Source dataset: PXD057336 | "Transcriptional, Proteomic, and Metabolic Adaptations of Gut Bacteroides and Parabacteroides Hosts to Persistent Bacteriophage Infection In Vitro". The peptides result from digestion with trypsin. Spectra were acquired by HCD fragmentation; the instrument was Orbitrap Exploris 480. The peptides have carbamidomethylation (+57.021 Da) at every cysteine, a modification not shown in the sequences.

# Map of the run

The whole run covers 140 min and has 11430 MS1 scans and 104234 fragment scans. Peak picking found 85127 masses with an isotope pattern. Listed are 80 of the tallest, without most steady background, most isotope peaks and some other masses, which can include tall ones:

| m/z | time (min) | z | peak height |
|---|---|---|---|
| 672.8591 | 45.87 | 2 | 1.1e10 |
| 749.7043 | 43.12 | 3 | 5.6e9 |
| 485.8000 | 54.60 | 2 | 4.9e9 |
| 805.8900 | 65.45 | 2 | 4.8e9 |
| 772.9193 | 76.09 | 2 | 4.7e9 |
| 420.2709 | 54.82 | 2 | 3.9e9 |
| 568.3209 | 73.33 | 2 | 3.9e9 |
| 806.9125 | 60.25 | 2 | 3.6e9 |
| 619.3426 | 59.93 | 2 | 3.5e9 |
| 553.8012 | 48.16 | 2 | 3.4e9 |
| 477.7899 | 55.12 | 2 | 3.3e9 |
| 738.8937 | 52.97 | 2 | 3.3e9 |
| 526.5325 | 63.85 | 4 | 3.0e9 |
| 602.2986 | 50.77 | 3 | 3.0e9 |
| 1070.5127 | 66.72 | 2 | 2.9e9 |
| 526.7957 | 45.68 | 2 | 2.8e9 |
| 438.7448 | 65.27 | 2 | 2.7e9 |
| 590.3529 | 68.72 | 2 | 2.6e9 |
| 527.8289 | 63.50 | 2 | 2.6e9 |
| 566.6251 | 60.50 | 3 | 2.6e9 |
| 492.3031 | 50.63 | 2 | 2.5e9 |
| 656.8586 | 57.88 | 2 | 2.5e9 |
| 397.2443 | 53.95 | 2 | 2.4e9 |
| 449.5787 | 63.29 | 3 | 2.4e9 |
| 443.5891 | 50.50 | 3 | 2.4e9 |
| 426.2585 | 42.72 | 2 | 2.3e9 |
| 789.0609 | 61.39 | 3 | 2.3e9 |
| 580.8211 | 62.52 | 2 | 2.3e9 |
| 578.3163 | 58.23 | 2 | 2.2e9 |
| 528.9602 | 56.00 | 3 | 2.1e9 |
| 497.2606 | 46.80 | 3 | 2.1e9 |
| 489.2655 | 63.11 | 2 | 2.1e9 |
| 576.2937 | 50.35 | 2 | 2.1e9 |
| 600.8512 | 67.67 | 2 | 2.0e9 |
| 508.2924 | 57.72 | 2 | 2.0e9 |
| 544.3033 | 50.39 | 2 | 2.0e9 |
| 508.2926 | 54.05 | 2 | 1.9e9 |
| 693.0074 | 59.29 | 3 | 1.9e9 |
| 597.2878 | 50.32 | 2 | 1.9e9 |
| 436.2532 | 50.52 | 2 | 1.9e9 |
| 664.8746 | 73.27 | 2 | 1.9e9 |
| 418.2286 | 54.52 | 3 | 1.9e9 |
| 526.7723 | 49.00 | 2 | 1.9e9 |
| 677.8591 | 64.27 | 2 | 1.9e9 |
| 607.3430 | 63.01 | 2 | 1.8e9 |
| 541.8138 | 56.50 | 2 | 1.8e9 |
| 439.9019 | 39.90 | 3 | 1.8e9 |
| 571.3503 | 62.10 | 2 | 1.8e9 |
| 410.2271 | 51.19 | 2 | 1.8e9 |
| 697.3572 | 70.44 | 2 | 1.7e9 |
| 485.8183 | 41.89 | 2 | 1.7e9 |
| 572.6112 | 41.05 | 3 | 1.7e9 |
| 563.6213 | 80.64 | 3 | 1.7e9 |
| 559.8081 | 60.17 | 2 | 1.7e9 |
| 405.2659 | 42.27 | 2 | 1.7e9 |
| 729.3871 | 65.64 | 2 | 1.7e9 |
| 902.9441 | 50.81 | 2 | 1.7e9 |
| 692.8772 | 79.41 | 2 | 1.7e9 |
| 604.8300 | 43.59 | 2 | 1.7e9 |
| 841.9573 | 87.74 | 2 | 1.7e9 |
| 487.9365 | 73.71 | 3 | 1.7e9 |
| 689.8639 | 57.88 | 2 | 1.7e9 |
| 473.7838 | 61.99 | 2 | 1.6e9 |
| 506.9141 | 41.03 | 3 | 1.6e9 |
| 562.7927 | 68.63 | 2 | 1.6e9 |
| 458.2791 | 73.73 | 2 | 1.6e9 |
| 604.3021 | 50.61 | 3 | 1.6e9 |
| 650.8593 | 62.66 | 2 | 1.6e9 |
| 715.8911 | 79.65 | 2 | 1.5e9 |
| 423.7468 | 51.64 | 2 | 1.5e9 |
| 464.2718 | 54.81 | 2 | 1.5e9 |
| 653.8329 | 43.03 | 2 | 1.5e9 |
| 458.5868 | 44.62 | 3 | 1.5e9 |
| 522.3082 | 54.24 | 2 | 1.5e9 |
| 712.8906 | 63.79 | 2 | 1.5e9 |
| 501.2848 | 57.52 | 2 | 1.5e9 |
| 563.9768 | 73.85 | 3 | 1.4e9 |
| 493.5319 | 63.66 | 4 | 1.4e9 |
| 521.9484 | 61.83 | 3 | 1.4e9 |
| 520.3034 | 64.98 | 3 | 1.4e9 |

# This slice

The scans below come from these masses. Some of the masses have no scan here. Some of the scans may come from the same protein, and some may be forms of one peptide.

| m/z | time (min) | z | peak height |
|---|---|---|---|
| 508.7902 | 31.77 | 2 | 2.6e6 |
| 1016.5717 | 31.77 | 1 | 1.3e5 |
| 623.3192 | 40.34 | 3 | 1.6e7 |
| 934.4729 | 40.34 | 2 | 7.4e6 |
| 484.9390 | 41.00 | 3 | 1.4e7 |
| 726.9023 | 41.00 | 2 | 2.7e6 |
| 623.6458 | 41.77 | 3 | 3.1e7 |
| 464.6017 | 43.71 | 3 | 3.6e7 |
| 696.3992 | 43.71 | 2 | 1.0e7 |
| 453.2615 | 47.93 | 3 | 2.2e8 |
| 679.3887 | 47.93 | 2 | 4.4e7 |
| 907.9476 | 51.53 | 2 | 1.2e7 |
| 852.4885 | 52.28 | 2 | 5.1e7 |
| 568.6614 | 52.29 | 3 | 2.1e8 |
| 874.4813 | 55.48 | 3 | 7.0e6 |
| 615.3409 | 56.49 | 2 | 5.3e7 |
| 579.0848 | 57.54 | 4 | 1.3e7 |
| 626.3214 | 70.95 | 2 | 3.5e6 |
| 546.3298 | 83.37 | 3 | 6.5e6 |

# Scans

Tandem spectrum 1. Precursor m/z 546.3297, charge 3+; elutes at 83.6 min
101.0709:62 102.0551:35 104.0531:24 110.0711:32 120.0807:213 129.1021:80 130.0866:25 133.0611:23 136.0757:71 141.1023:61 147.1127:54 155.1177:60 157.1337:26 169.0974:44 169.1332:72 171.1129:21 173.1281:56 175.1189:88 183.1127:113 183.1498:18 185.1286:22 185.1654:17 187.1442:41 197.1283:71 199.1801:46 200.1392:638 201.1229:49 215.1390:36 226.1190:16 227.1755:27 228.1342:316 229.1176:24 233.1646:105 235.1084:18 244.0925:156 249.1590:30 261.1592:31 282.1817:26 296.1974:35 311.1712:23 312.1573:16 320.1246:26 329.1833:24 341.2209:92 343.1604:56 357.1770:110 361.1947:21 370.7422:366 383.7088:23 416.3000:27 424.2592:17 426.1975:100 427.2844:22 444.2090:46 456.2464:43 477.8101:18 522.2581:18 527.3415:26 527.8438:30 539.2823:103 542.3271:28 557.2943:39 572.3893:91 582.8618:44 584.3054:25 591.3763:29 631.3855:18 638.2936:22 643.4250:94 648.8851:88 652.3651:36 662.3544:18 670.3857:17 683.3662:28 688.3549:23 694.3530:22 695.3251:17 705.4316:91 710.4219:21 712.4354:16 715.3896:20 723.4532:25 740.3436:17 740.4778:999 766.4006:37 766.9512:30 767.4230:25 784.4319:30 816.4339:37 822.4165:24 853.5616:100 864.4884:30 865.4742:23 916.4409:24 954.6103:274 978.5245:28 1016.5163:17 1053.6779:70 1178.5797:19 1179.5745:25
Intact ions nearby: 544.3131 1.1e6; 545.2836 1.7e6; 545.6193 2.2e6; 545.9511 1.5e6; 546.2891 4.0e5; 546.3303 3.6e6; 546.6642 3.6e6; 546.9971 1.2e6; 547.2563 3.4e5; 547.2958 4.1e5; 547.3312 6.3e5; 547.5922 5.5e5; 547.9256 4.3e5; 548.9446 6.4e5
Sequences that fit: unidentified

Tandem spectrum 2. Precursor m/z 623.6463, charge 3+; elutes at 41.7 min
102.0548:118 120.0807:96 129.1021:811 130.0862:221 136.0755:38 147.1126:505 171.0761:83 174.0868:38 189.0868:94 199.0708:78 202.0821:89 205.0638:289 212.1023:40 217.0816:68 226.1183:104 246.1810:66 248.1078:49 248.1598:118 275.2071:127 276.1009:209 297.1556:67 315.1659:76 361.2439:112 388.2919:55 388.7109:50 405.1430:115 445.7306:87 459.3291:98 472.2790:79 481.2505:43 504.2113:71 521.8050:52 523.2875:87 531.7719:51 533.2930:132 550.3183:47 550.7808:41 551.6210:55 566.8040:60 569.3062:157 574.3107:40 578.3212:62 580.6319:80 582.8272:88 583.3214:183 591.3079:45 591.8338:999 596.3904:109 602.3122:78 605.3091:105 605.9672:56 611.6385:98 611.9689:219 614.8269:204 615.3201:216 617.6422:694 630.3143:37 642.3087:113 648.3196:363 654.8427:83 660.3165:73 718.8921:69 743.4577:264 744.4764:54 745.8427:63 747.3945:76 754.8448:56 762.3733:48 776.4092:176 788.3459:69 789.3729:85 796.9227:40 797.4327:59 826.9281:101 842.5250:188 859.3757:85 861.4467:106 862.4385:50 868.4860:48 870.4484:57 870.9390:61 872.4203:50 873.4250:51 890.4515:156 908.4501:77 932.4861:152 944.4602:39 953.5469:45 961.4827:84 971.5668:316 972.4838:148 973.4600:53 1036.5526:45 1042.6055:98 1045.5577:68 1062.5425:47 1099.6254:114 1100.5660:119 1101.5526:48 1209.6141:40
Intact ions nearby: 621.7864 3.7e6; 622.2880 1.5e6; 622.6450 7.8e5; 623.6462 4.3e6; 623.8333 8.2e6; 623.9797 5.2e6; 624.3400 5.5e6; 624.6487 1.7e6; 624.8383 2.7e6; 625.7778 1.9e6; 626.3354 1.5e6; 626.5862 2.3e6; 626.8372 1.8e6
Sequences that fit:
  ESTDKVFTANKN[Deamidated]GDLTK (99%)
From: Transcription termination factor Rho (rho, A0AAQ0RRM6, Bacteroides intestinalis)
Peak labels: 147.1126 -> y1; 248.1598 -> y2; 361.2439 -> y3; 533.2930 -> y5; 648.3196 -> y6; 776.4092 -> y7; 388.7109 -> y7^2; 890.4515 -> y8; 445.7306 -> y8^2; 481.2505 -> y9^2; 1062.5425 -> y10; 531.7719 -> y10^2; 1209.6141 -> y11; 605.3091 -> y11^2; 654.8427 -> y12^2; 718.8921 -> y13^2; 826.9281 -> y15^2; 551.6210 -> y15^3; 870.4484 -> y16^2; 580.6319 -> y16^3; 217.0816 -> b2; 660.3165 -> b6; 754.8448 -> b14^2; 129.1021 -> y1-18; 130.0862 -> y1-17; 630.3143 -> y6-18; 873.4250 -> y8-17; 944.4602 -> y9-17; 199.0708 -> b2-18; 642.3087 -> b6-18; 789.3729 -> b7-18; 745.8427 -> b14-18^2; 102.0548 -> a1; 189.0868 -> a2; 617.6422 -> prec-18^3; 120.0807 -> imm. F

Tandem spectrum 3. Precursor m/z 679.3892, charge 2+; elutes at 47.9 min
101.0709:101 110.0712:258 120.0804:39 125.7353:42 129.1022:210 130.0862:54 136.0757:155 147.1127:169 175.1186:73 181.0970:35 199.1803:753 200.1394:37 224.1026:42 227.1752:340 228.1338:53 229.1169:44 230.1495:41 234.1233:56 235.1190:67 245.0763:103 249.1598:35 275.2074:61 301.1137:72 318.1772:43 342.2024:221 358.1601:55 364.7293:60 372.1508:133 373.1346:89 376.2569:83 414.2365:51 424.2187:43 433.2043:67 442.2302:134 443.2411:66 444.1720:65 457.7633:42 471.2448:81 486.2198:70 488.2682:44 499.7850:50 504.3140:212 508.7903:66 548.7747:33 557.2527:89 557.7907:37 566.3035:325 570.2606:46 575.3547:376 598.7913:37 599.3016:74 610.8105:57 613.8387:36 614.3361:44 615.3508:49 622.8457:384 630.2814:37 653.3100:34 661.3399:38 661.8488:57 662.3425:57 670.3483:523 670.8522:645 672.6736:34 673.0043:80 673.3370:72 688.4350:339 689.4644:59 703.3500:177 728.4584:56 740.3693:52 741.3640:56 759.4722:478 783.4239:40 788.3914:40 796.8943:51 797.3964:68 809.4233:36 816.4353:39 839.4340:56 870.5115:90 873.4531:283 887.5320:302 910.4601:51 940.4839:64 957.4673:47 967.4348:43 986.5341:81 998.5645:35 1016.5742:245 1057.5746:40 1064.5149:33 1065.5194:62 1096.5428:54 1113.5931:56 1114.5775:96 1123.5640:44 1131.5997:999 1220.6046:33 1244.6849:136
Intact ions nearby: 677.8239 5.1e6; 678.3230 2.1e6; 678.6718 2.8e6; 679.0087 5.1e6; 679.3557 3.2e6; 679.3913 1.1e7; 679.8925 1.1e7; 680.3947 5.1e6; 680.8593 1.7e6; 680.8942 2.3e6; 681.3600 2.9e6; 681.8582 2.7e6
Sequences that fit:
  ILDEQAIAGATKK (99%)
From: Transcription termination factor Rho (rho, A0AAQ0RRM6, Bacteroides intestinalis)
Peak labels: 147.1127 -> y1; 275.2074 -> y2; 376.2569 -> y3; 504.3140 -> y5; 575.3547 -> y6; 688.4350 -> y7; 759.4722 -> y8; 887.5320 -> y9; 1016.5742 -> y10; 508.7903 -> y10^2; 1131.5997 -> y11; 566.3035 -> y11^2; 1244.6849 -> y12; 622.8457 -> y12^2; 227.1752 -> b2; 342.2024 -> b3; 471.2448 -> b4; 599.3016 -> b5; 783.4239 -> b7; 129.1022 -> y1-18; 130.0862 -> y1-17; 870.5115 -> y9-17; 998.5645 -> y10-18; 499.7850 -> y10-18^2; 1113.5931 -> y11-18; 1114.5775 -> y11-17; 557.7907 -> y11-17^2; 613.8387 -> y12-18^2; 614.3361 -> y12-17^2; 653.3100 -> b6-17; 199.1803 -> a2; 229.1169 -> internal LD; 230.1495 -> internal TK; 245.0763 -> internal DE; 358.1601 -> internal LDE; 373.1346 -> internal DEQ; 442.2302 -> internal EQAI; 444.1720 -> internal DEQA; 486.2198 -> internal LDEQ; 101.0709 -> imm. Q
Probable second peptide in the scan: DGQAIGIGAGQQSR (2+), giving 175.1186 -> y1; 301.1137 -> b3; 372.1508 -> b4; 703.3500 -> y7; 816.4353 -> y8; 873.4531 -> y9; 986.5341 -> y10; 1057.5746 -> y11; 1096.5428 -> b12

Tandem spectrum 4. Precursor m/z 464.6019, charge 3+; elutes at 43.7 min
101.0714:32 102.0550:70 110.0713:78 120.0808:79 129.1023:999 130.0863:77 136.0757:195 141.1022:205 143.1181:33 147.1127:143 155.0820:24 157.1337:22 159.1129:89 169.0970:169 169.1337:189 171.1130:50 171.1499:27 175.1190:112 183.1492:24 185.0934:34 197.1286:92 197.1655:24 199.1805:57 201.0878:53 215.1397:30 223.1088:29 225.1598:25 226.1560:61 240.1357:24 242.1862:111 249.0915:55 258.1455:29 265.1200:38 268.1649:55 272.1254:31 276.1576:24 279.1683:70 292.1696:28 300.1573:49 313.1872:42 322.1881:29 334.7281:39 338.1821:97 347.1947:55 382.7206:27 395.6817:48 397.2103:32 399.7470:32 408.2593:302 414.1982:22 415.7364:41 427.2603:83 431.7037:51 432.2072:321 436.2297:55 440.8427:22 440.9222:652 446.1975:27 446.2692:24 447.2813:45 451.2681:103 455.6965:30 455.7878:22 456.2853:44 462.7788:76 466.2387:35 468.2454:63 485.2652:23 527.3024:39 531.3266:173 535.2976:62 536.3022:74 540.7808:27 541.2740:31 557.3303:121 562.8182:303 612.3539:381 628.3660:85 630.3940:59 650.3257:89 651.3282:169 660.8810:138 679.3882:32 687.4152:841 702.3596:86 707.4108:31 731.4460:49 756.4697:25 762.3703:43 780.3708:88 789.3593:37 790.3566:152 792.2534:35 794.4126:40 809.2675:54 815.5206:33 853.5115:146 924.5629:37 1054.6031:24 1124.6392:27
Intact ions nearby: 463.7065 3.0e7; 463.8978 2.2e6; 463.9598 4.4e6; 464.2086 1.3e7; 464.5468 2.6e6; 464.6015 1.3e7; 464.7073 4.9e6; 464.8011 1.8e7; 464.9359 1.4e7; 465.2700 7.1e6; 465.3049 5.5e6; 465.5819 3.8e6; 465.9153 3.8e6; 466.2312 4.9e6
Sequences that fit:
  APVAEAPKAPIAEK (99%)
From: Transcription termination factor Rho (rho, A0AAQ0RRM6, Bacteroides intestinalis)
Peak labels: 147.1127 -> y1; 276.1576 -> y2; 347.1947 -> y3; 557.3303 -> y5; 279.1683 -> y5^2; 628.3660 -> y6; 756.4697 -> y7; 853.5115 -> y8; 427.2603 -> y8^2; 924.5629 -> y9; 462.7788 -> y9^2; 527.3024 -> y10^2; 1124.6392 -> y11; 562.8182 -> y11^2; 612.3539 -> y12^2; 660.8810 -> y13^2; 440.9222 -> y13^3; 169.0970 -> b2; 268.1649 -> b3; 468.2454 -> b5; 382.7206 -> b8^2; 129.1023 -> y1-18; 130.0863 -> y1-17; 258.1455 -> y2-18; 141.1022 -> a2; 272.1254 -> internal AEA; 300.1573 -> internal VAE; 397.2103 -> internal PVAE; 102.0550 -> imm. E

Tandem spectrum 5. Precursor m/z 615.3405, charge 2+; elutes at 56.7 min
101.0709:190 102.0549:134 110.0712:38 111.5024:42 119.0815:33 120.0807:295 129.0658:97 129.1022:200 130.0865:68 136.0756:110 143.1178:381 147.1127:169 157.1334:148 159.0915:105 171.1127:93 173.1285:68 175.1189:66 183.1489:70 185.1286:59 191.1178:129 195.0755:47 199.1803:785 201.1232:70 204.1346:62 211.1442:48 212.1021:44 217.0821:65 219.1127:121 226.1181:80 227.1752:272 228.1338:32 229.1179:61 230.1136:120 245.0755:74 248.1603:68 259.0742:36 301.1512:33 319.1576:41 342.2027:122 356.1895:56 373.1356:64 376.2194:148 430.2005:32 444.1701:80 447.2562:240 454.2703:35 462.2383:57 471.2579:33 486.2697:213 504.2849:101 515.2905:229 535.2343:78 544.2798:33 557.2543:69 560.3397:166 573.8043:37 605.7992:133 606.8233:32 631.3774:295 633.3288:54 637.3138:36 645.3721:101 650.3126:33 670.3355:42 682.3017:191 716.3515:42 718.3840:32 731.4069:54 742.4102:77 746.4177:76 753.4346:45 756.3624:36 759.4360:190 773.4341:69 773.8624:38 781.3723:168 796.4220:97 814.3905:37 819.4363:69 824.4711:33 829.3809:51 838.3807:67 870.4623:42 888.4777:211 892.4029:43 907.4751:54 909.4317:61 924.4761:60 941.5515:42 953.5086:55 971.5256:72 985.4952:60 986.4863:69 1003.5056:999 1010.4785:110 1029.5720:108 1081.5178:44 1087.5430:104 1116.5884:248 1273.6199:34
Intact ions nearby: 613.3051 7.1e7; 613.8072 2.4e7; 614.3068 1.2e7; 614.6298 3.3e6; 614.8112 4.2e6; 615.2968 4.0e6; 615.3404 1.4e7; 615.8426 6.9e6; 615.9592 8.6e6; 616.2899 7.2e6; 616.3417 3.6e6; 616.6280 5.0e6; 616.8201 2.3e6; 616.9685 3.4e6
Compared with scan 3, this peptide measures about 128.10 Da lighter. Shared peaks include scan 3's b2, b3 and y1. Shifted by that mass: that scan's y3 to 248.1603 (y2 here), y5 to 376.2194 (y4 here), y6 to 447.2562 (y5 here), y7 to 560.3397 (y6 here), y8 to 631.3774 (y7 here).
Sequences that fit:
  ILDEQAIAGATK (99%)
From: Transcription termination factor Rho (rho, A0AAQ0RRM6, Bacteroides intestinalis)
Peak labels: 147.1127 -> y1; 248.1603 -> y2; 376.2194 -> y4; 447.2562 -> y5; 560.3397 -> y6; 631.3774 -> y7; 759.4360 -> y8; 888.4777 -> y9; 1003.5056 -> y10; 1116.5884 -> y11; 227.1752 -> b2; 342.2027 -> b3; 670.3355 -> b6; 129.1022 -> y1-18; 130.0865 -> y1-17; 742.4102 -> y8-17; 870.4623 -> y9-18; 985.4952 -> y10-18; 986.4863 -> y10-17; 199.1803 -> a2; 606.8233 -> prec-17^2; 212.1021 -> internal GAT-18; 230.1136 -> internal GAT; 301.1512 -> internal AGAT; 373.1356 -> internal DEQ; 444.1701 -> internal DEQA; 101.0709 -> imm. Q; 102.0549 -> imm. E
Probable second peptide in the scan: GIEDGTWYQGTAKYEK (3+), giving 171.1127 -> b2; 796.4220 -> y7; 924.4761 -> y8; 1087.5430 -> y9; 1273.6199 -> y10

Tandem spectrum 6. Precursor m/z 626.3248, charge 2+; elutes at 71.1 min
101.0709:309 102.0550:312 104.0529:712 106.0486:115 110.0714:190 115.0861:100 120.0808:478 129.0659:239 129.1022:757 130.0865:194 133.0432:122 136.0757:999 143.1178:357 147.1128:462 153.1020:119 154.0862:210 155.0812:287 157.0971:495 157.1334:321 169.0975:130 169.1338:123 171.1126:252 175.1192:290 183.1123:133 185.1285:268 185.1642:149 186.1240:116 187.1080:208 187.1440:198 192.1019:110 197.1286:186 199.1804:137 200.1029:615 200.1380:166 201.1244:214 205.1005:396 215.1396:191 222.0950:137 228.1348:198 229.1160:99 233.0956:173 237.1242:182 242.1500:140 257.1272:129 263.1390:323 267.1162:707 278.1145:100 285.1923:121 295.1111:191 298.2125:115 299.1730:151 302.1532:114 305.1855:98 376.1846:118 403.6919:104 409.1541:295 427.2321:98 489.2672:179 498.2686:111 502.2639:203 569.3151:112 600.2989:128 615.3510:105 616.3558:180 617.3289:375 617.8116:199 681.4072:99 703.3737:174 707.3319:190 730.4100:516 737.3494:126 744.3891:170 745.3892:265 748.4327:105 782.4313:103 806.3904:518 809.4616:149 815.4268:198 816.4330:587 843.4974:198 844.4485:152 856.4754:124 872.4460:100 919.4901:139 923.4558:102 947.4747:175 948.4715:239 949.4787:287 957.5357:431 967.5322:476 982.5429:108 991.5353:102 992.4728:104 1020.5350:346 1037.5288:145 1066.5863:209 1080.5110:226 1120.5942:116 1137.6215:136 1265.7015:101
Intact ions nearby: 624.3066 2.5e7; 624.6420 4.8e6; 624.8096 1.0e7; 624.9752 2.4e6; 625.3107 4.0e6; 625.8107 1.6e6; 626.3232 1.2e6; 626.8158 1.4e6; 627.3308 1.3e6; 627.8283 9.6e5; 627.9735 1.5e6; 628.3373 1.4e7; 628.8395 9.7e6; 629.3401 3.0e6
Sequences that fit:
  MYNIIQLNDK (99%)
From: Transcription termination factor Rho (rho, A0AAQ0RRM6, Bacteroides intestinalis)
Peak labels: 147.1128 -> y1; 376.1846 -> y3; 489.2672 -> y4; 617.3289 -> y5; 730.4100 -> y6; 843.4974 -> y7; 957.5357 -> y8; 1120.5942 -> y9; 295.1111 -> b2; 409.1541 -> b3; 129.1022 -> y1-18; 130.0865 -> y1-17; 600.2989 -> y5-17; 267.1162 -> a2; 617.8116 -> prec-17^2; 101.0709 -> imm. Q; 104.0529 -> imm. M; 136.0757 -> imm. Y

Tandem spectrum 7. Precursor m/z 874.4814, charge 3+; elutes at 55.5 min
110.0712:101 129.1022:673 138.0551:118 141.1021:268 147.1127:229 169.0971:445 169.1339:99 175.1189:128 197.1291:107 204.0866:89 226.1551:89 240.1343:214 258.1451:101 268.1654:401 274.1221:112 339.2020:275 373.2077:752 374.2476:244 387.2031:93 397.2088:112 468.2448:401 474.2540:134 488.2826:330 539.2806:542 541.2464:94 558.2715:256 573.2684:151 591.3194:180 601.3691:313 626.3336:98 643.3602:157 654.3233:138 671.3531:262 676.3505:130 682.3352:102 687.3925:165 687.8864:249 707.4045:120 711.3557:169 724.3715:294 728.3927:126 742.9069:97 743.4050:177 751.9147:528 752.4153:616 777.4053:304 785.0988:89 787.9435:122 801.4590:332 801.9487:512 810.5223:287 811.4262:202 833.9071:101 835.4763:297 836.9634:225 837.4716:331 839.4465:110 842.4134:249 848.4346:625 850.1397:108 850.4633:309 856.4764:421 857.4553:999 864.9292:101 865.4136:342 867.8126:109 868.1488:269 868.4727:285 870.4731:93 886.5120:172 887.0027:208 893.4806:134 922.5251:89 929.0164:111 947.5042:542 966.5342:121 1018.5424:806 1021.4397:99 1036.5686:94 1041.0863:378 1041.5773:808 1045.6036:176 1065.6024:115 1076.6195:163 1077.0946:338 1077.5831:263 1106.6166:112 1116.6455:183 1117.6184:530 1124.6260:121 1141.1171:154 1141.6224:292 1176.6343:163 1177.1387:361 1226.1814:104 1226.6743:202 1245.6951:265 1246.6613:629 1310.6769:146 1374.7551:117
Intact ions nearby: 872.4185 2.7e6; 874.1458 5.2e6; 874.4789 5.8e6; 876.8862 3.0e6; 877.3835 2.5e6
Sequences that fit:
  APVAEAPKAPIAEKEVAVATTTTPEK as its M+2 isotope (99%)
From: Transcription termination factor Rho (rho, A0AAQ0RRM6, Bacteroides intestinalis)
Peak labels: 147.1127 -> y1; 373.2077 -> y3; 474.2540 -> y4; 676.3505 -> y6; 777.4053 -> y7; 848.4346 -> y8; 947.5042 -> y9; 1018.5424 -> y10; 1117.6184 -> y11; 1246.6613 -> y12; 1374.7551 -> y13; 687.8864 -> y13^2; 1041.0863 -> y20^2; 1141.1171 -> y22^2; 1176.6343 -> y23^2; 1226.1814 -> y24^2; 169.0971 -> b2; 268.1654 -> b3; 339.2020 -> b4; 468.2448 -> b5; 539.2806 -> b6; 835.4763 -> b9; 1045.6036 -> b11; 1116.6455 -> b12; 1245.6951 -> b13; 687.3925 -> b14^2; 751.9147 -> b15^2; 801.4590 -> b16^2; 836.9634 -> b17^2; 886.5120 -> b18^2; 129.1022 -> y1-18; 258.1451 -> y2-18; 558.2715 -> y5-17; 742.9069 -> b15-18^2; 743.4050 -> b15-17^2; 141.1021 -> a2; 867.8126 -> prec-18^3; 868.1488 -> prec-17^3; 169.1339 -> internal PV-28; 197.1291 -> internal PV; 226.1551 -> internal PK; 397.2088 -> internal PVAE; 752.4153 -> b15^2 M+1; 837.4716 -> b17^2 M+1; 1141.6224 -> y22^2 M+1; 1177.1387 -> y23^2 M+1; 1226.6743 -> y24^2 M+1

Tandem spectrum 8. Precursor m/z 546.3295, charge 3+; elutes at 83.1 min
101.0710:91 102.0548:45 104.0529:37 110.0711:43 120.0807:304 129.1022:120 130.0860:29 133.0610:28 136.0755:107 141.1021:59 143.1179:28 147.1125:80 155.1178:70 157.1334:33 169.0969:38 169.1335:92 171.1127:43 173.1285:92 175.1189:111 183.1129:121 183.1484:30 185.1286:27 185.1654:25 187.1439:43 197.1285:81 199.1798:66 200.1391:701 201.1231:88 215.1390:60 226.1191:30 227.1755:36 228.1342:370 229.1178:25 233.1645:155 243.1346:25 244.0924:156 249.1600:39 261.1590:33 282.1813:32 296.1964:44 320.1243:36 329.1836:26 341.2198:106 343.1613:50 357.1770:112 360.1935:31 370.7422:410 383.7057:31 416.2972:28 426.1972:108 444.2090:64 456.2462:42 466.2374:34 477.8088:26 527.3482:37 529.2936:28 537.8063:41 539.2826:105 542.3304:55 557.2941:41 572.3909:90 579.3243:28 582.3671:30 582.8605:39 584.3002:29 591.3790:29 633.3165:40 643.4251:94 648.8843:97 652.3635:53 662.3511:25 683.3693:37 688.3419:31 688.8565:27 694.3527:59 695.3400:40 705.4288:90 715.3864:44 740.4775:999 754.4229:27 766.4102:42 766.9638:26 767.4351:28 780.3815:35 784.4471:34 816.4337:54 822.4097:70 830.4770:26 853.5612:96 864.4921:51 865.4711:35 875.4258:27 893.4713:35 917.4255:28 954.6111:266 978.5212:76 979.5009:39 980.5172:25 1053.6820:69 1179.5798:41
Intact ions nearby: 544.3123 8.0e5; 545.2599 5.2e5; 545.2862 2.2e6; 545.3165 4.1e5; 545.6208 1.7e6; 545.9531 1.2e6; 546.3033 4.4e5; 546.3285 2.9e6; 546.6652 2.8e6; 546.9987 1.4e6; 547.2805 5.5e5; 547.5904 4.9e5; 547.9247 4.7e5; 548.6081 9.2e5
Sequences that fit: none found

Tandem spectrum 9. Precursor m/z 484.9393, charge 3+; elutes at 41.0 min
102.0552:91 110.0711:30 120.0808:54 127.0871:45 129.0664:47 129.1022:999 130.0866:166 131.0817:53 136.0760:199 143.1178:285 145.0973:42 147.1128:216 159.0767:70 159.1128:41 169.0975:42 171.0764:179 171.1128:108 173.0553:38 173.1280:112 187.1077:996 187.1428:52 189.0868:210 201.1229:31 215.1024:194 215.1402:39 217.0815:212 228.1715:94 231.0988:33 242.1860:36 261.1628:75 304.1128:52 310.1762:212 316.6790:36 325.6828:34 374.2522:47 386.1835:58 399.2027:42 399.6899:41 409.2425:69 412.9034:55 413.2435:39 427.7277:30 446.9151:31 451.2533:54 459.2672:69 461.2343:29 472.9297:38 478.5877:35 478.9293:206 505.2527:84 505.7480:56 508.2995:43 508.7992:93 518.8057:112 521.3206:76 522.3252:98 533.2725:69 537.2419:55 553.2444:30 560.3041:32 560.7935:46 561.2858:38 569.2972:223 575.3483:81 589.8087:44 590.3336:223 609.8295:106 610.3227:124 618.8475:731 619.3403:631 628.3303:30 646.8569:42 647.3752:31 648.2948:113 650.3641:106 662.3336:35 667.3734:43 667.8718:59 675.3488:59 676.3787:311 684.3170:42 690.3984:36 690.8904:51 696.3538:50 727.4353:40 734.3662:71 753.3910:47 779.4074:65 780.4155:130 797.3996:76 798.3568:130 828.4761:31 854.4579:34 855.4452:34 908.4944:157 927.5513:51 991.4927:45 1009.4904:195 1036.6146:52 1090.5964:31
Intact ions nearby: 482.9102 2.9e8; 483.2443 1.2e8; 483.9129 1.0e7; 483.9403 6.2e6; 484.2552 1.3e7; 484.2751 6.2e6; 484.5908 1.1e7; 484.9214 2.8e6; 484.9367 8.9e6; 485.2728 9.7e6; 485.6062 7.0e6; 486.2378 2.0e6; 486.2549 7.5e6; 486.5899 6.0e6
Sequences that fit:
  TDSLKKEELVYK (90%)
From: Transcription termination factor Rho (rho, A0AAQ0RRM6, Bacteroides intestinalis)
Peak labels: 147.1128 -> y1; 310.1762 -> y2; 409.2425 -> y3; 522.3252 -> y4; 780.4155 -> y6; 1036.6146 -> y8; 518.8057 -> y8^2; 575.3483 -> y9^2; 676.3787 -> y11^2; 451.2533 -> y11^3; 217.0815 -> b2; 304.1128 -> b3; 129.1022 -> y1-18; 130.0866 -> y1-17; 667.3734 -> y11-18^2; 667.8718 -> y11-17^2; 189.0868 -> a2; 478.9293 -> prec-18^3; 102.0552 -> imm. E; 136.0760 -> imm. Y
Probable second peptide in the scan: AVNFTM[Oxidation]NR (2+), giving 171.1128 -> b2; 533.2725 -> b5; 537.2419 -> y4; 684.3170 -> y5; 798.3568 -> y6

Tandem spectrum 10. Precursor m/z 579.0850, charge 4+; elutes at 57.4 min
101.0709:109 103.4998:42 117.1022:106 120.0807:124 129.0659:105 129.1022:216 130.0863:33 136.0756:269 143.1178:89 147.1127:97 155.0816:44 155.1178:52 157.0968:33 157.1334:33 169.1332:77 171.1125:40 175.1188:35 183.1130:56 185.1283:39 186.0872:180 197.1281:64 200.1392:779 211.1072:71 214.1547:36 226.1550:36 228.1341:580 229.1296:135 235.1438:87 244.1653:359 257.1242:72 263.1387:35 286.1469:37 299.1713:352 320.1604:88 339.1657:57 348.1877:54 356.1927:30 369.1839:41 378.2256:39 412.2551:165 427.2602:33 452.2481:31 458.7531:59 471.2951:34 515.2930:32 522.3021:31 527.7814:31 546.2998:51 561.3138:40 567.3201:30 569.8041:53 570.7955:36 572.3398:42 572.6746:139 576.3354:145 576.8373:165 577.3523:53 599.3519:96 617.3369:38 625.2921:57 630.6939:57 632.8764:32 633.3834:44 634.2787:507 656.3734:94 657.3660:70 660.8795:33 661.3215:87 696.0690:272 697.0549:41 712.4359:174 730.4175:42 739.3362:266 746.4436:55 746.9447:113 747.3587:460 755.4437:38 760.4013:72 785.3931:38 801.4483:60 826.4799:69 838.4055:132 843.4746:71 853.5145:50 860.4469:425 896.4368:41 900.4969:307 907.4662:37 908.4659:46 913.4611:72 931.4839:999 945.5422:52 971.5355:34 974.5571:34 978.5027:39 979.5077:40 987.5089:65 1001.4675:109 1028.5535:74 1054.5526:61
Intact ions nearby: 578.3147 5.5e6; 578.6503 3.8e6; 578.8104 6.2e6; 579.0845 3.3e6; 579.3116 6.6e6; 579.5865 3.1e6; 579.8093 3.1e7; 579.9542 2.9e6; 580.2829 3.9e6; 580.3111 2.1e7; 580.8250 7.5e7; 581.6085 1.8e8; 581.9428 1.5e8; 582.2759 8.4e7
Relative to scan 4, the neutral mass is about 921.53 Da heavier. The peaks in common include that scan's y1, y8, y8^2 and y13^2. Shifted by that mass, divided by the ion's charge: that scan's b8^2 to 843.4746 (b17^2 here).
Sequences that fit:
  VQPVAEAVKAPVAEAPKAPIAEK (90%)
From: Transcription termination factor Rho (rho, A0AAQ0RRM6, Bacteroides intestinalis)
Peak labels: 147.1127 -> y1; 853.5145 -> y8; 427.2602 -> y8^2; 660.8795 -> y13^2; 945.5422 -> y19^2; 630.6939 -> y19^3; 696.0690 -> y21^3; 522.3021 -> y21^4; 228.1341 -> b2; 843.4746 -> b17^2; 129.1022 -> y1-18; 130.0863 -> y1-17; 211.1072 -> b2-17; 200.1392 -> a2; 101.0709 -> imm. Q
Probable second peptide in the scan: GAGAGMLQNIPK (2+), giving 129.0659 -> b2; 186.0872 -> b3; 244.1653 -> y2; 257.1242 -> b4; 471.2951 -> y4; 599.3519 -> y5; 712.4359 -> y6; 900.4969 -> y8; 913.4611 -> b10; 971.5355 -> y9; 1028.5535 -> y10

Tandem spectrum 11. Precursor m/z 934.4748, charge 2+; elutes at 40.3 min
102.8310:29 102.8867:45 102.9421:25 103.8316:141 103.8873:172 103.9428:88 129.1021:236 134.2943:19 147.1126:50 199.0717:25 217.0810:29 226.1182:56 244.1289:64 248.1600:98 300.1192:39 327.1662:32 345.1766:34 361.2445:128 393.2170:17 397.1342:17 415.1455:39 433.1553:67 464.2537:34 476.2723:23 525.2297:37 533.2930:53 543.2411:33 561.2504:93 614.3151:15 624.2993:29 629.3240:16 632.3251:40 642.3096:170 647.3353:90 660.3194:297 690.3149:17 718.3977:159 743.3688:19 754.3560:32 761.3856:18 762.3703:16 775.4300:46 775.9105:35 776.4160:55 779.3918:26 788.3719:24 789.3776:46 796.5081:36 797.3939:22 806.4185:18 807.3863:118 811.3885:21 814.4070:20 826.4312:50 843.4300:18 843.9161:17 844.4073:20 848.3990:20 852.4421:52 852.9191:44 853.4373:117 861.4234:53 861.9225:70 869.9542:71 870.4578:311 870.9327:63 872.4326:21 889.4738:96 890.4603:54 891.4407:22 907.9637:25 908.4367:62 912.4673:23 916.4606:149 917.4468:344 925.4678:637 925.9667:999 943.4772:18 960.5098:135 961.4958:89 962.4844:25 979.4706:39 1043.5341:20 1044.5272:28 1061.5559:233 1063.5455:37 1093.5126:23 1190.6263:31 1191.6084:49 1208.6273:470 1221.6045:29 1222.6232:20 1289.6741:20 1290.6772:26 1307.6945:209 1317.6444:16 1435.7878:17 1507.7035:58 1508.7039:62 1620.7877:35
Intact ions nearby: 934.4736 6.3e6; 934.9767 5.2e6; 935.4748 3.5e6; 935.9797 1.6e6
Against scan 2, this peptide measures about 0.98 Da lighter. Recurring here: that scan's b2, b6, y1, y2, y3 and y5. Shifted by that mass, divided by the ion's charge: that scan's b14^2 to 754.3560, y6 to 647.3353, y7 to 775.4300, y8 to 889.4738, y10 to 1061.5559.
Sequences that fit:
  ESTDKVFTANKNGDLTK (99%)
From: Transcription termination factor Rho (rho, A0AAQ0RRM6, Bacteroides intestinalis)
Peak labels: 147.1126 -> y1; 248.1600 -> y2; 361.2445 -> y3; 476.2723 -> y4; 533.2930 -> y5; 647.3353 -> y6; 775.4300 -> y7; 889.4738 -> y8; 960.5098 -> y9; 1061.5559 -> y10; 1208.6273 -> y11; 1307.6945 -> y12; 1435.7878 -> y13; 718.3977 -> y13^2; 775.9105 -> y14^2; 826.4312 -> y15^2; 869.9542 -> y16^2; 217.0810 -> b2; 433.1553 -> b4; 561.2504 -> b5; 660.3194 -> b6; 807.3863 -> b7; 908.4367 -> b8; 979.4706 -> b9; 1093.5126 -> b10; 1221.6045 -> b11; 1507.7035 -> b14; 754.3560 -> b14^2; 1620.7877 -> b15; 861.4234 -> b16^2; 129.1021 -> y1-18; 629.3240 -> y6-18; 943.4772 -> y9-17; 1044.5272 -> y10-17; 1190.6263 -> y11-18; 1191.6084 -> y11-17; 1289.6741 -> y12-18; 1290.6772 -> y12-17; 199.0717 -> b2-18; 300.1192 -> b3-18; 415.1455 -> b4-18; 543.2411 -> b5-18; 642.3096 -> b6-18; 789.3776 -> b7-18; 1317.6444 -> b12-18; 632.3251 -> a6; 779.3918 -> a7; 925.4678 -> prec-18^2; 925.9667 -> prec-17^2; 244.1289 -> internal DK; 327.1662 -> internal TDK-18; 345.1766 -> internal TDK; 776.4160 -> y14^2 M+1; 861.9225 -> b16^2 M+1; 1508.7039 -> b14 M+1

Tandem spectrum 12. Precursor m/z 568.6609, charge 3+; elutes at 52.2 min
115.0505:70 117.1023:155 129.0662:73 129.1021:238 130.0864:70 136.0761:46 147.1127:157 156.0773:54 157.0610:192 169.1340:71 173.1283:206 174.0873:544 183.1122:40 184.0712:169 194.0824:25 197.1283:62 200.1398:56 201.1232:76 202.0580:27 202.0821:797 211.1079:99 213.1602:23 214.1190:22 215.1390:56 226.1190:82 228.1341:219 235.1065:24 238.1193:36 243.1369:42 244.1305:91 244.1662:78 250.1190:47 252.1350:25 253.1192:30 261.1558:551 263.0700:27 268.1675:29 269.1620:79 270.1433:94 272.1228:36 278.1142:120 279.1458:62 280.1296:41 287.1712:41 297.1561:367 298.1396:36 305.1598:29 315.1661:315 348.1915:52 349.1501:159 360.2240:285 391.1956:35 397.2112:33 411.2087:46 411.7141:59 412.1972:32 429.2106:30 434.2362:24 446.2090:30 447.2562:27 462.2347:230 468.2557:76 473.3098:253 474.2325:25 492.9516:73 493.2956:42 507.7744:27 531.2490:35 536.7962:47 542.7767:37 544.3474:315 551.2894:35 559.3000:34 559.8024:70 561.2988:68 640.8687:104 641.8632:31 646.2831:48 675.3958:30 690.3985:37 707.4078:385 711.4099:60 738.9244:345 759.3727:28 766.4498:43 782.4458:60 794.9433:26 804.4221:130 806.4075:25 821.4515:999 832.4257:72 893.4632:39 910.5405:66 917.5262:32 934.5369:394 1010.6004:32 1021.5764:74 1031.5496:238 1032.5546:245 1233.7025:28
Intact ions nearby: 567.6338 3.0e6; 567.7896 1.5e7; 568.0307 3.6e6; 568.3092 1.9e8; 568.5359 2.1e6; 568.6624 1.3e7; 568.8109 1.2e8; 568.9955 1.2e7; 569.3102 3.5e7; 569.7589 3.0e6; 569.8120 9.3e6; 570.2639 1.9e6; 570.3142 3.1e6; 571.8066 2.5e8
Compared with scan 10, this peptide measures about 609.35 Da lighter. Shared peaks include that scan's b2 and y1. Moved by the same mass, divided by the ion's charge: scan 10's y8 to 244.1662 (y2 here), y19^2 to 640.8687 (y13^2 here), y21^3 to 492.9516 (y15^3 here).
Sequences that fit:
  VQPVAEAVKAPVAEAPK (90%)
From: Transcription termination factor Rho (rho, A0AAQ0RRM6, Bacteroides intestinalis)
Peak labels: 147.1127 -> y1; 244.1662 -> y2; 711.4099 -> y7; 782.4458 -> y8; 910.5405 -> y9; 640.8687 -> y13^2; 690.3985 -> y14^2; 738.9244 -> y15^2; 492.9516 -> y15^3; 228.1341 -> b2; 129.1021 -> y1-18; 130.0864 -> y1-17; 447.2562 -> y9-17^2; 211.1079 -> b2-17; 200.1398 -> a2
Probable second peptide in the scan: NSINYALVNK (2+), giving 202.0821 -> b2; 261.1558 -> y2; 315.1661 -> b3; 360.2240 -> y3; 429.2106 -> b4; 473.3098 -> y4; 544.3474 -> y5; 707.4078 -> y6; 821.4515 -> y7; 934.5369 -> y8; 1021.5764 -> y9

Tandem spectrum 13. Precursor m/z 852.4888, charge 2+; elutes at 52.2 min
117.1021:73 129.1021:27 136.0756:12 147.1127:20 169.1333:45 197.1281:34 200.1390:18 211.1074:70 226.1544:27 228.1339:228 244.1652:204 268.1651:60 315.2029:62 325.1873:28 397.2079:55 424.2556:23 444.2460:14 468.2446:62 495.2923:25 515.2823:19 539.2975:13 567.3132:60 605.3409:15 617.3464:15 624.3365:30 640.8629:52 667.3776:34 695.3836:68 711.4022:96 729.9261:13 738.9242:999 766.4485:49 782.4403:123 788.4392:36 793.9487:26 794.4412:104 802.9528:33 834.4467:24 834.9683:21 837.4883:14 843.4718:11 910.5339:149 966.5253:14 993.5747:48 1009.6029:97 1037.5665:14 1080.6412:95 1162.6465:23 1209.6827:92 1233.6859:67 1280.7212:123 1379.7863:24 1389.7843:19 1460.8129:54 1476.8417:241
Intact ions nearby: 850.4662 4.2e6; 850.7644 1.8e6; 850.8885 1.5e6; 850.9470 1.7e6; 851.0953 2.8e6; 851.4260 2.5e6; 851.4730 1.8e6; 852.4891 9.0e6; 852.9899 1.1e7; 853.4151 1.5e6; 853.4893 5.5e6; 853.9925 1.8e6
The same neutral mass as scan 12, in a different charge state and at about the same time. Shared peaks include that scan's b2, y1, y2, y7, y8, y9, y13^2 and y15^2.
Sequences that fit:
  VQPVAEAVKAPVAEAPK (99%)
From: Transcription termination factor Rho (rho, A0AAQ0RRM6, Bacteroides intestinalis)
Peak labels: 147.1127 -> y1; 244.1652 -> y2; 315.2029 -> y3; 444.2460 -> y4; 515.2823 -> y5; 711.4022 -> y7; 782.4403 -> y8; 910.5339 -> y9; 1009.6029 -> y10; 1080.6412 -> y11; 1209.6827 -> y12; 605.3409 -> y12^2; 1280.7212 -> y13; 640.8629 -> y13^2; 1379.7863 -> y14; 1476.8417 -> y15; 738.9242 -> y15^2; 802.9528 -> y16^2; 228.1339 -> b2; 325.1873 -> b3; 424.2556 -> b4; 495.2923 -> b5; 624.3365 -> b6; 794.4412 -> b8; 993.5747 -> b10; 1389.7843 -> b14; 1460.8129 -> b15; 129.1021 -> y1-18; 226.1544 -> y2-18; 729.9261 -> y15-18^2; 793.9487 -> y16-18^2; 211.1074 -> b2-17; 200.1390 -> a2; 766.4485 -> a8; 169.1333 -> internal PV-28; 197.1281 -> internal PV; 268.1651 -> internal PVA; 397.2079 -> internal PVAE; 468.2446 -> internal PVAEA; 567.3132 -> internal PVAEAV

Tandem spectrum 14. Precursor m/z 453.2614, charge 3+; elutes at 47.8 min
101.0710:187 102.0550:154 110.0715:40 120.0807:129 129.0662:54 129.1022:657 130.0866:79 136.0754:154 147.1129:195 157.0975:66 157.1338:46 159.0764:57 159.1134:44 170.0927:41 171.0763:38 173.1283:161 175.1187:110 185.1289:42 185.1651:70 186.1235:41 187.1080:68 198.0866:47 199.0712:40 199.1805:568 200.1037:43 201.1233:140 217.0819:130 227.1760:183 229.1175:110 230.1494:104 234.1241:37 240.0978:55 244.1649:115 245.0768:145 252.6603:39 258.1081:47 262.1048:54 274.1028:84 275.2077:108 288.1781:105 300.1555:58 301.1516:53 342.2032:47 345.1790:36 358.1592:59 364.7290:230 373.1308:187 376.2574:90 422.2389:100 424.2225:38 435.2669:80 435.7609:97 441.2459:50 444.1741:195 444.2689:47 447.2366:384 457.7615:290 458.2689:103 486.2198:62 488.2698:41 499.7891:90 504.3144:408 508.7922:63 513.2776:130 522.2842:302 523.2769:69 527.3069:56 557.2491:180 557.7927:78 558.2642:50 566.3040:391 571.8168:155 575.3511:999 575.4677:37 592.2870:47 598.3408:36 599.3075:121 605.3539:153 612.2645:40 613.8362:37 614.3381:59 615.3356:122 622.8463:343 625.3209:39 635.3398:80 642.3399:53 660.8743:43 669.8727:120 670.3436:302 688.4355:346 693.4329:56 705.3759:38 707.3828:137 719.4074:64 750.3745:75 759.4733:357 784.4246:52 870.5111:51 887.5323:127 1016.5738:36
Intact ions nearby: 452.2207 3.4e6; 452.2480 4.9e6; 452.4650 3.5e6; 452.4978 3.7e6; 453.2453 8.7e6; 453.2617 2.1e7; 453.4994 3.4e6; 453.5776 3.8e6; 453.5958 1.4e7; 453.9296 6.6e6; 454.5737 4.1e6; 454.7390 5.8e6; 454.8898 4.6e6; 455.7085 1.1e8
Same neutral mass as scan 3, at another charge and at about the same time. The peaks in common include scan 3's y6, y7, y8, y9, y10, y10^2, y11^2 and y12^2.
Sequences that fit:
  ILDEQAIAGATKK (99%)
From: Transcription termination factor Rho (rho, A0AAQ0RRM6, Bacteroides intestinalis)
Peak labels: 147.1129 -> y1; 275.2077 -> y2; 376.2574 -> y3; 504.3144 -> y5; 252.6603 -> y5^2; 575.3511 -> y6; 288.1781 -> y6^2; 688.4355 -> y7; 759.4733 -> y8; 887.5323 -> y9; 444.2689 -> y9^2; 1016.5738 -> y10; 508.7922 -> y10^2; 566.3040 -> y11^2; 622.8463 -> y12^2; 227.1760 -> b2; 342.2032 -> b3; 599.3075 -> b5; 670.3436 -> b6; 129.1022 -> y1-18; 130.0866 -> y1-17; 870.5111 -> y9-17; 435.2669 -> y9-18^2; 435.7609 -> y9-17^2; 499.7891 -> y10-18^2; 557.7927 -> y11-17^2; 613.8362 -> y12-18^2; 614.3381 -> y12-17^2; 199.1805 -> a2; 129.0662 -> internal AG; 157.1338 -> internal AI-28; 185.1289 -> internal AI; 200.1037 -> internal QA; 201.1233 -> internal LD-28; 217.0819 -> internal DE-28; 229.1175 -> internal LD; 230.1494 -> internal TK; 240.0978 -> internal EQ-18; 245.0768 -> internal DE; 258.1081 -> internal EQ; 301.1516 -> internal AGAT; 358.1592 -> internal LDE; 444.1741 -> internal DEQA; 486.2198 -> internal LDEQ; 101.0710 -> imm. Q; 102.0550 -> imm. E

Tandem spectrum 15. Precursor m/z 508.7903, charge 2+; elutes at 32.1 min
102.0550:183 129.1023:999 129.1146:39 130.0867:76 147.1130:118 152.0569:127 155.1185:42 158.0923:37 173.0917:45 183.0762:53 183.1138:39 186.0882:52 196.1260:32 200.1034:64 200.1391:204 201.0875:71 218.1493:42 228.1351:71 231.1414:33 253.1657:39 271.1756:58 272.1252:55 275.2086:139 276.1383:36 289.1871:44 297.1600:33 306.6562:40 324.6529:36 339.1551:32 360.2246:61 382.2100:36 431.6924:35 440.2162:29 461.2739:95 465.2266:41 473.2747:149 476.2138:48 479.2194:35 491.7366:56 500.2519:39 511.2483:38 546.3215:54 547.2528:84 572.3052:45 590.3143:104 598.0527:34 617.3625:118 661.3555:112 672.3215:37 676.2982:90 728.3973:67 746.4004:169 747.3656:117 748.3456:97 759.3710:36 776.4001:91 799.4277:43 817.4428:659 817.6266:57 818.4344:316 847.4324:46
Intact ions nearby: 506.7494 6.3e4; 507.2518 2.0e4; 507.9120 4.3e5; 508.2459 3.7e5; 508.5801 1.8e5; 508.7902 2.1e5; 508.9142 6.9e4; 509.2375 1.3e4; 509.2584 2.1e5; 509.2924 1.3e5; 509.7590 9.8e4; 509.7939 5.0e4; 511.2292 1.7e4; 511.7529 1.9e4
Sequences that fit:
  AKAEASVAAAK (99%)
From: Transcription termination factor Rho (rho, A0AAQ0RRM6, Bacteroides intestinalis)
Peak labels: 147.1130 -> y1; 218.1493 -> y2; 289.1871 -> y3; 360.2246 -> y4; 546.3215 -> y6; 617.3625 -> y7; 746.4004 -> y8; 817.4428 -> y9; 473.2747 -> y10^2; 200.1391 -> b2; 271.1756 -> b3; 728.3973 -> b8; 799.4277 -> b9; 129.1023 -> y1-18; 130.0867 -> y1-17; 183.1138 -> b2-17; 253.1657 -> b3-18; 382.2100 -> b4-18; 272.1252 -> internal AEA; 102.0550 -> imm. E

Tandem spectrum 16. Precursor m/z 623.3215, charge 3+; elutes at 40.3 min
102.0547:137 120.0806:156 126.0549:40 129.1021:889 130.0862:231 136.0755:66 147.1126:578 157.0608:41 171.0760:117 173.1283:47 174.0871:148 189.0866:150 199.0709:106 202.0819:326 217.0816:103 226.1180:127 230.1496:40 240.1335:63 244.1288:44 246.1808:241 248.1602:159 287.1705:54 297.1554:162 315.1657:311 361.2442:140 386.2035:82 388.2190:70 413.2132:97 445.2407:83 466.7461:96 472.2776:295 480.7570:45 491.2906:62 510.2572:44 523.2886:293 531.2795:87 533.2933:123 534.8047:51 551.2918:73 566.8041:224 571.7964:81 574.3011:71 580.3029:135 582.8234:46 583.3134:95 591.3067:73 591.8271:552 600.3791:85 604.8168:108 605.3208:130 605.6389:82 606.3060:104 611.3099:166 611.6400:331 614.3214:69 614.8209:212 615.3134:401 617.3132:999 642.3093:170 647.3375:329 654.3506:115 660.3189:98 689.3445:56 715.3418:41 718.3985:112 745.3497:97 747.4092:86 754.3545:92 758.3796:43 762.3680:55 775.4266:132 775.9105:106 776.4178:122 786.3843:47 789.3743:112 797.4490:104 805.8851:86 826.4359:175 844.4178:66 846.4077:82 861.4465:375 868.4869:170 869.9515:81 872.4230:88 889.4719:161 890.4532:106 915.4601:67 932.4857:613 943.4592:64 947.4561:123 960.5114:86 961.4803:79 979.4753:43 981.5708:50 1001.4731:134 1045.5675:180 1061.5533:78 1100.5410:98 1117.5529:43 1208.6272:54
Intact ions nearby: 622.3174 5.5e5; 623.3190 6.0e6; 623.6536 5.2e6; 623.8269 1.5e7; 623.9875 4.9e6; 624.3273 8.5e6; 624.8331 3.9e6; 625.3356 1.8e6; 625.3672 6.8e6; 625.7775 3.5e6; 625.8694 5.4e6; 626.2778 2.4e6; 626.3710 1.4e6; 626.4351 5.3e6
Same neutral mass as scan 11, at another charge and at about the same time. Shared peaks include that scan's y8, y9, y10, y11, y13^2, y14^2, y15^2 and y16^2.
Sequences that fit:
  ESTDKVFTANKNGDLTK (90%)
From: Transcription termination factor Rho (rho, A0AAQ0RRM6, Bacteroides intestinalis)
Peak labels: 147.1126 -> y1; 248.1602 -> y2; 361.2442 -> y3; 533.2933 -> y5; 647.3375 -> y6; 775.4266 -> y7; 388.2190 -> y7^2; 889.4719 -> y8; 445.2407 -> y8^2; 960.5114 -> y9; 480.7570 -> y9^2; 1061.5533 -> y10; 531.2795 -> y10^2; 1208.6272 -> y11; 604.8168 -> y11^2; 654.3506 -> y12^2; 718.3985 -> y13^2; 775.9105 -> y14^2; 826.4359 -> y15^2; 551.2918 -> y15^3; 869.9515 -> y16^2; 580.3029 -> y16^3; 217.0816 -> b2; 660.3189 -> b6; 979.4753 -> b9; 611.3099 -> b11^2; 754.3545 -> b14^2; 129.1021 -> y1-18; 130.0862 -> y1-17; 230.1496 -> y2-18; 315.1657 -> y6-18^2; 861.4465 -> y16-17^2; 199.0709 -> b2-18; 642.3093 -> b6-18; 789.3743 -> b7-18; 745.3497 -> b14-18^2; 102.0547 -> a1; 189.0866 -> a2; 617.3132 -> prec-18^3; 244.1288 -> internal DK; 120.0806 -> imm. F; 605.3208 -> y11^2 M+1; 776.4178 -> y14^2 M+1
Probable second peptide in the scan: NSLANM[Oxidation]KPEVK (2+), giving 202.0819 -> b2; 246.1808 -> y2; 386.2035 -> b4; 472.2776 -> y4; 747.4092 -> y6; 872.4230 -> b8; 932.4857 -> y8; 1001.4731 -> b9; 1045.5675 -> y9; 1100.5410 -> b10

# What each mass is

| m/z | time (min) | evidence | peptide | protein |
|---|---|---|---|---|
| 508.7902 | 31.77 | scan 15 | AKAEASVAAAK | rho |
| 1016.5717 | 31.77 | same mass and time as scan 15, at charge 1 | AKAEASVAAAK | rho |
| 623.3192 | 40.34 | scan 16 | ESTDKVFTANKNGDLTK | rho |
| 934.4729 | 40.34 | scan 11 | ESTDKVFTANKNGDLTK | rho |
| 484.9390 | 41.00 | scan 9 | TDSLKKEELVYK | rho |
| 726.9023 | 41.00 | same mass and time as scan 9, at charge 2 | TDSLKKEELVYK | rho |
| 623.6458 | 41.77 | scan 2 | ESTDKVFTANKN[Deamidated]GDLTK | rho |
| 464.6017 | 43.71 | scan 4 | APVAEAPKAPIAEK | rho |
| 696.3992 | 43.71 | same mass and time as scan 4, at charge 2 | APVAEAPKAPIAEK | rho |
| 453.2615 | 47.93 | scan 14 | ILDEQAIAGATKK | rho |
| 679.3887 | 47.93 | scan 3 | ILDEQAIAGATKK | rho |
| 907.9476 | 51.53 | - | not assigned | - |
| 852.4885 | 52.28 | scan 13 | VQPVAEAVKAPVAEAPK | rho |
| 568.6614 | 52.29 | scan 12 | VQPVAEAVKAPVAEAPK | rho |
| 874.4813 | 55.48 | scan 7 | APVAEAPKAPIAEKEVAVATTTTPEK as its M+2 isotope | rho |
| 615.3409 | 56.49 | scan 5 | ILDEQAIAGATK | rho |
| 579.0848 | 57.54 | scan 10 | VQPVAEAVKAPVAEAPKAPIAEK | rho |
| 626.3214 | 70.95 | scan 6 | MYNIIQLNDK | rho |
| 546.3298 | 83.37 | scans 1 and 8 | not assigned | - |

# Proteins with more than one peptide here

- Scans 2, 3, 4, 5, 6, 7, 9, 10, 11, 12, 13, 14, 15 and 16: 10 peptides of Transcription termination factor Rho (rho, A0AAQ0RRM6, Bacteroides intestinalis). These scans cover residues 1-10, 27-51 and 77-139 of its 687 residues.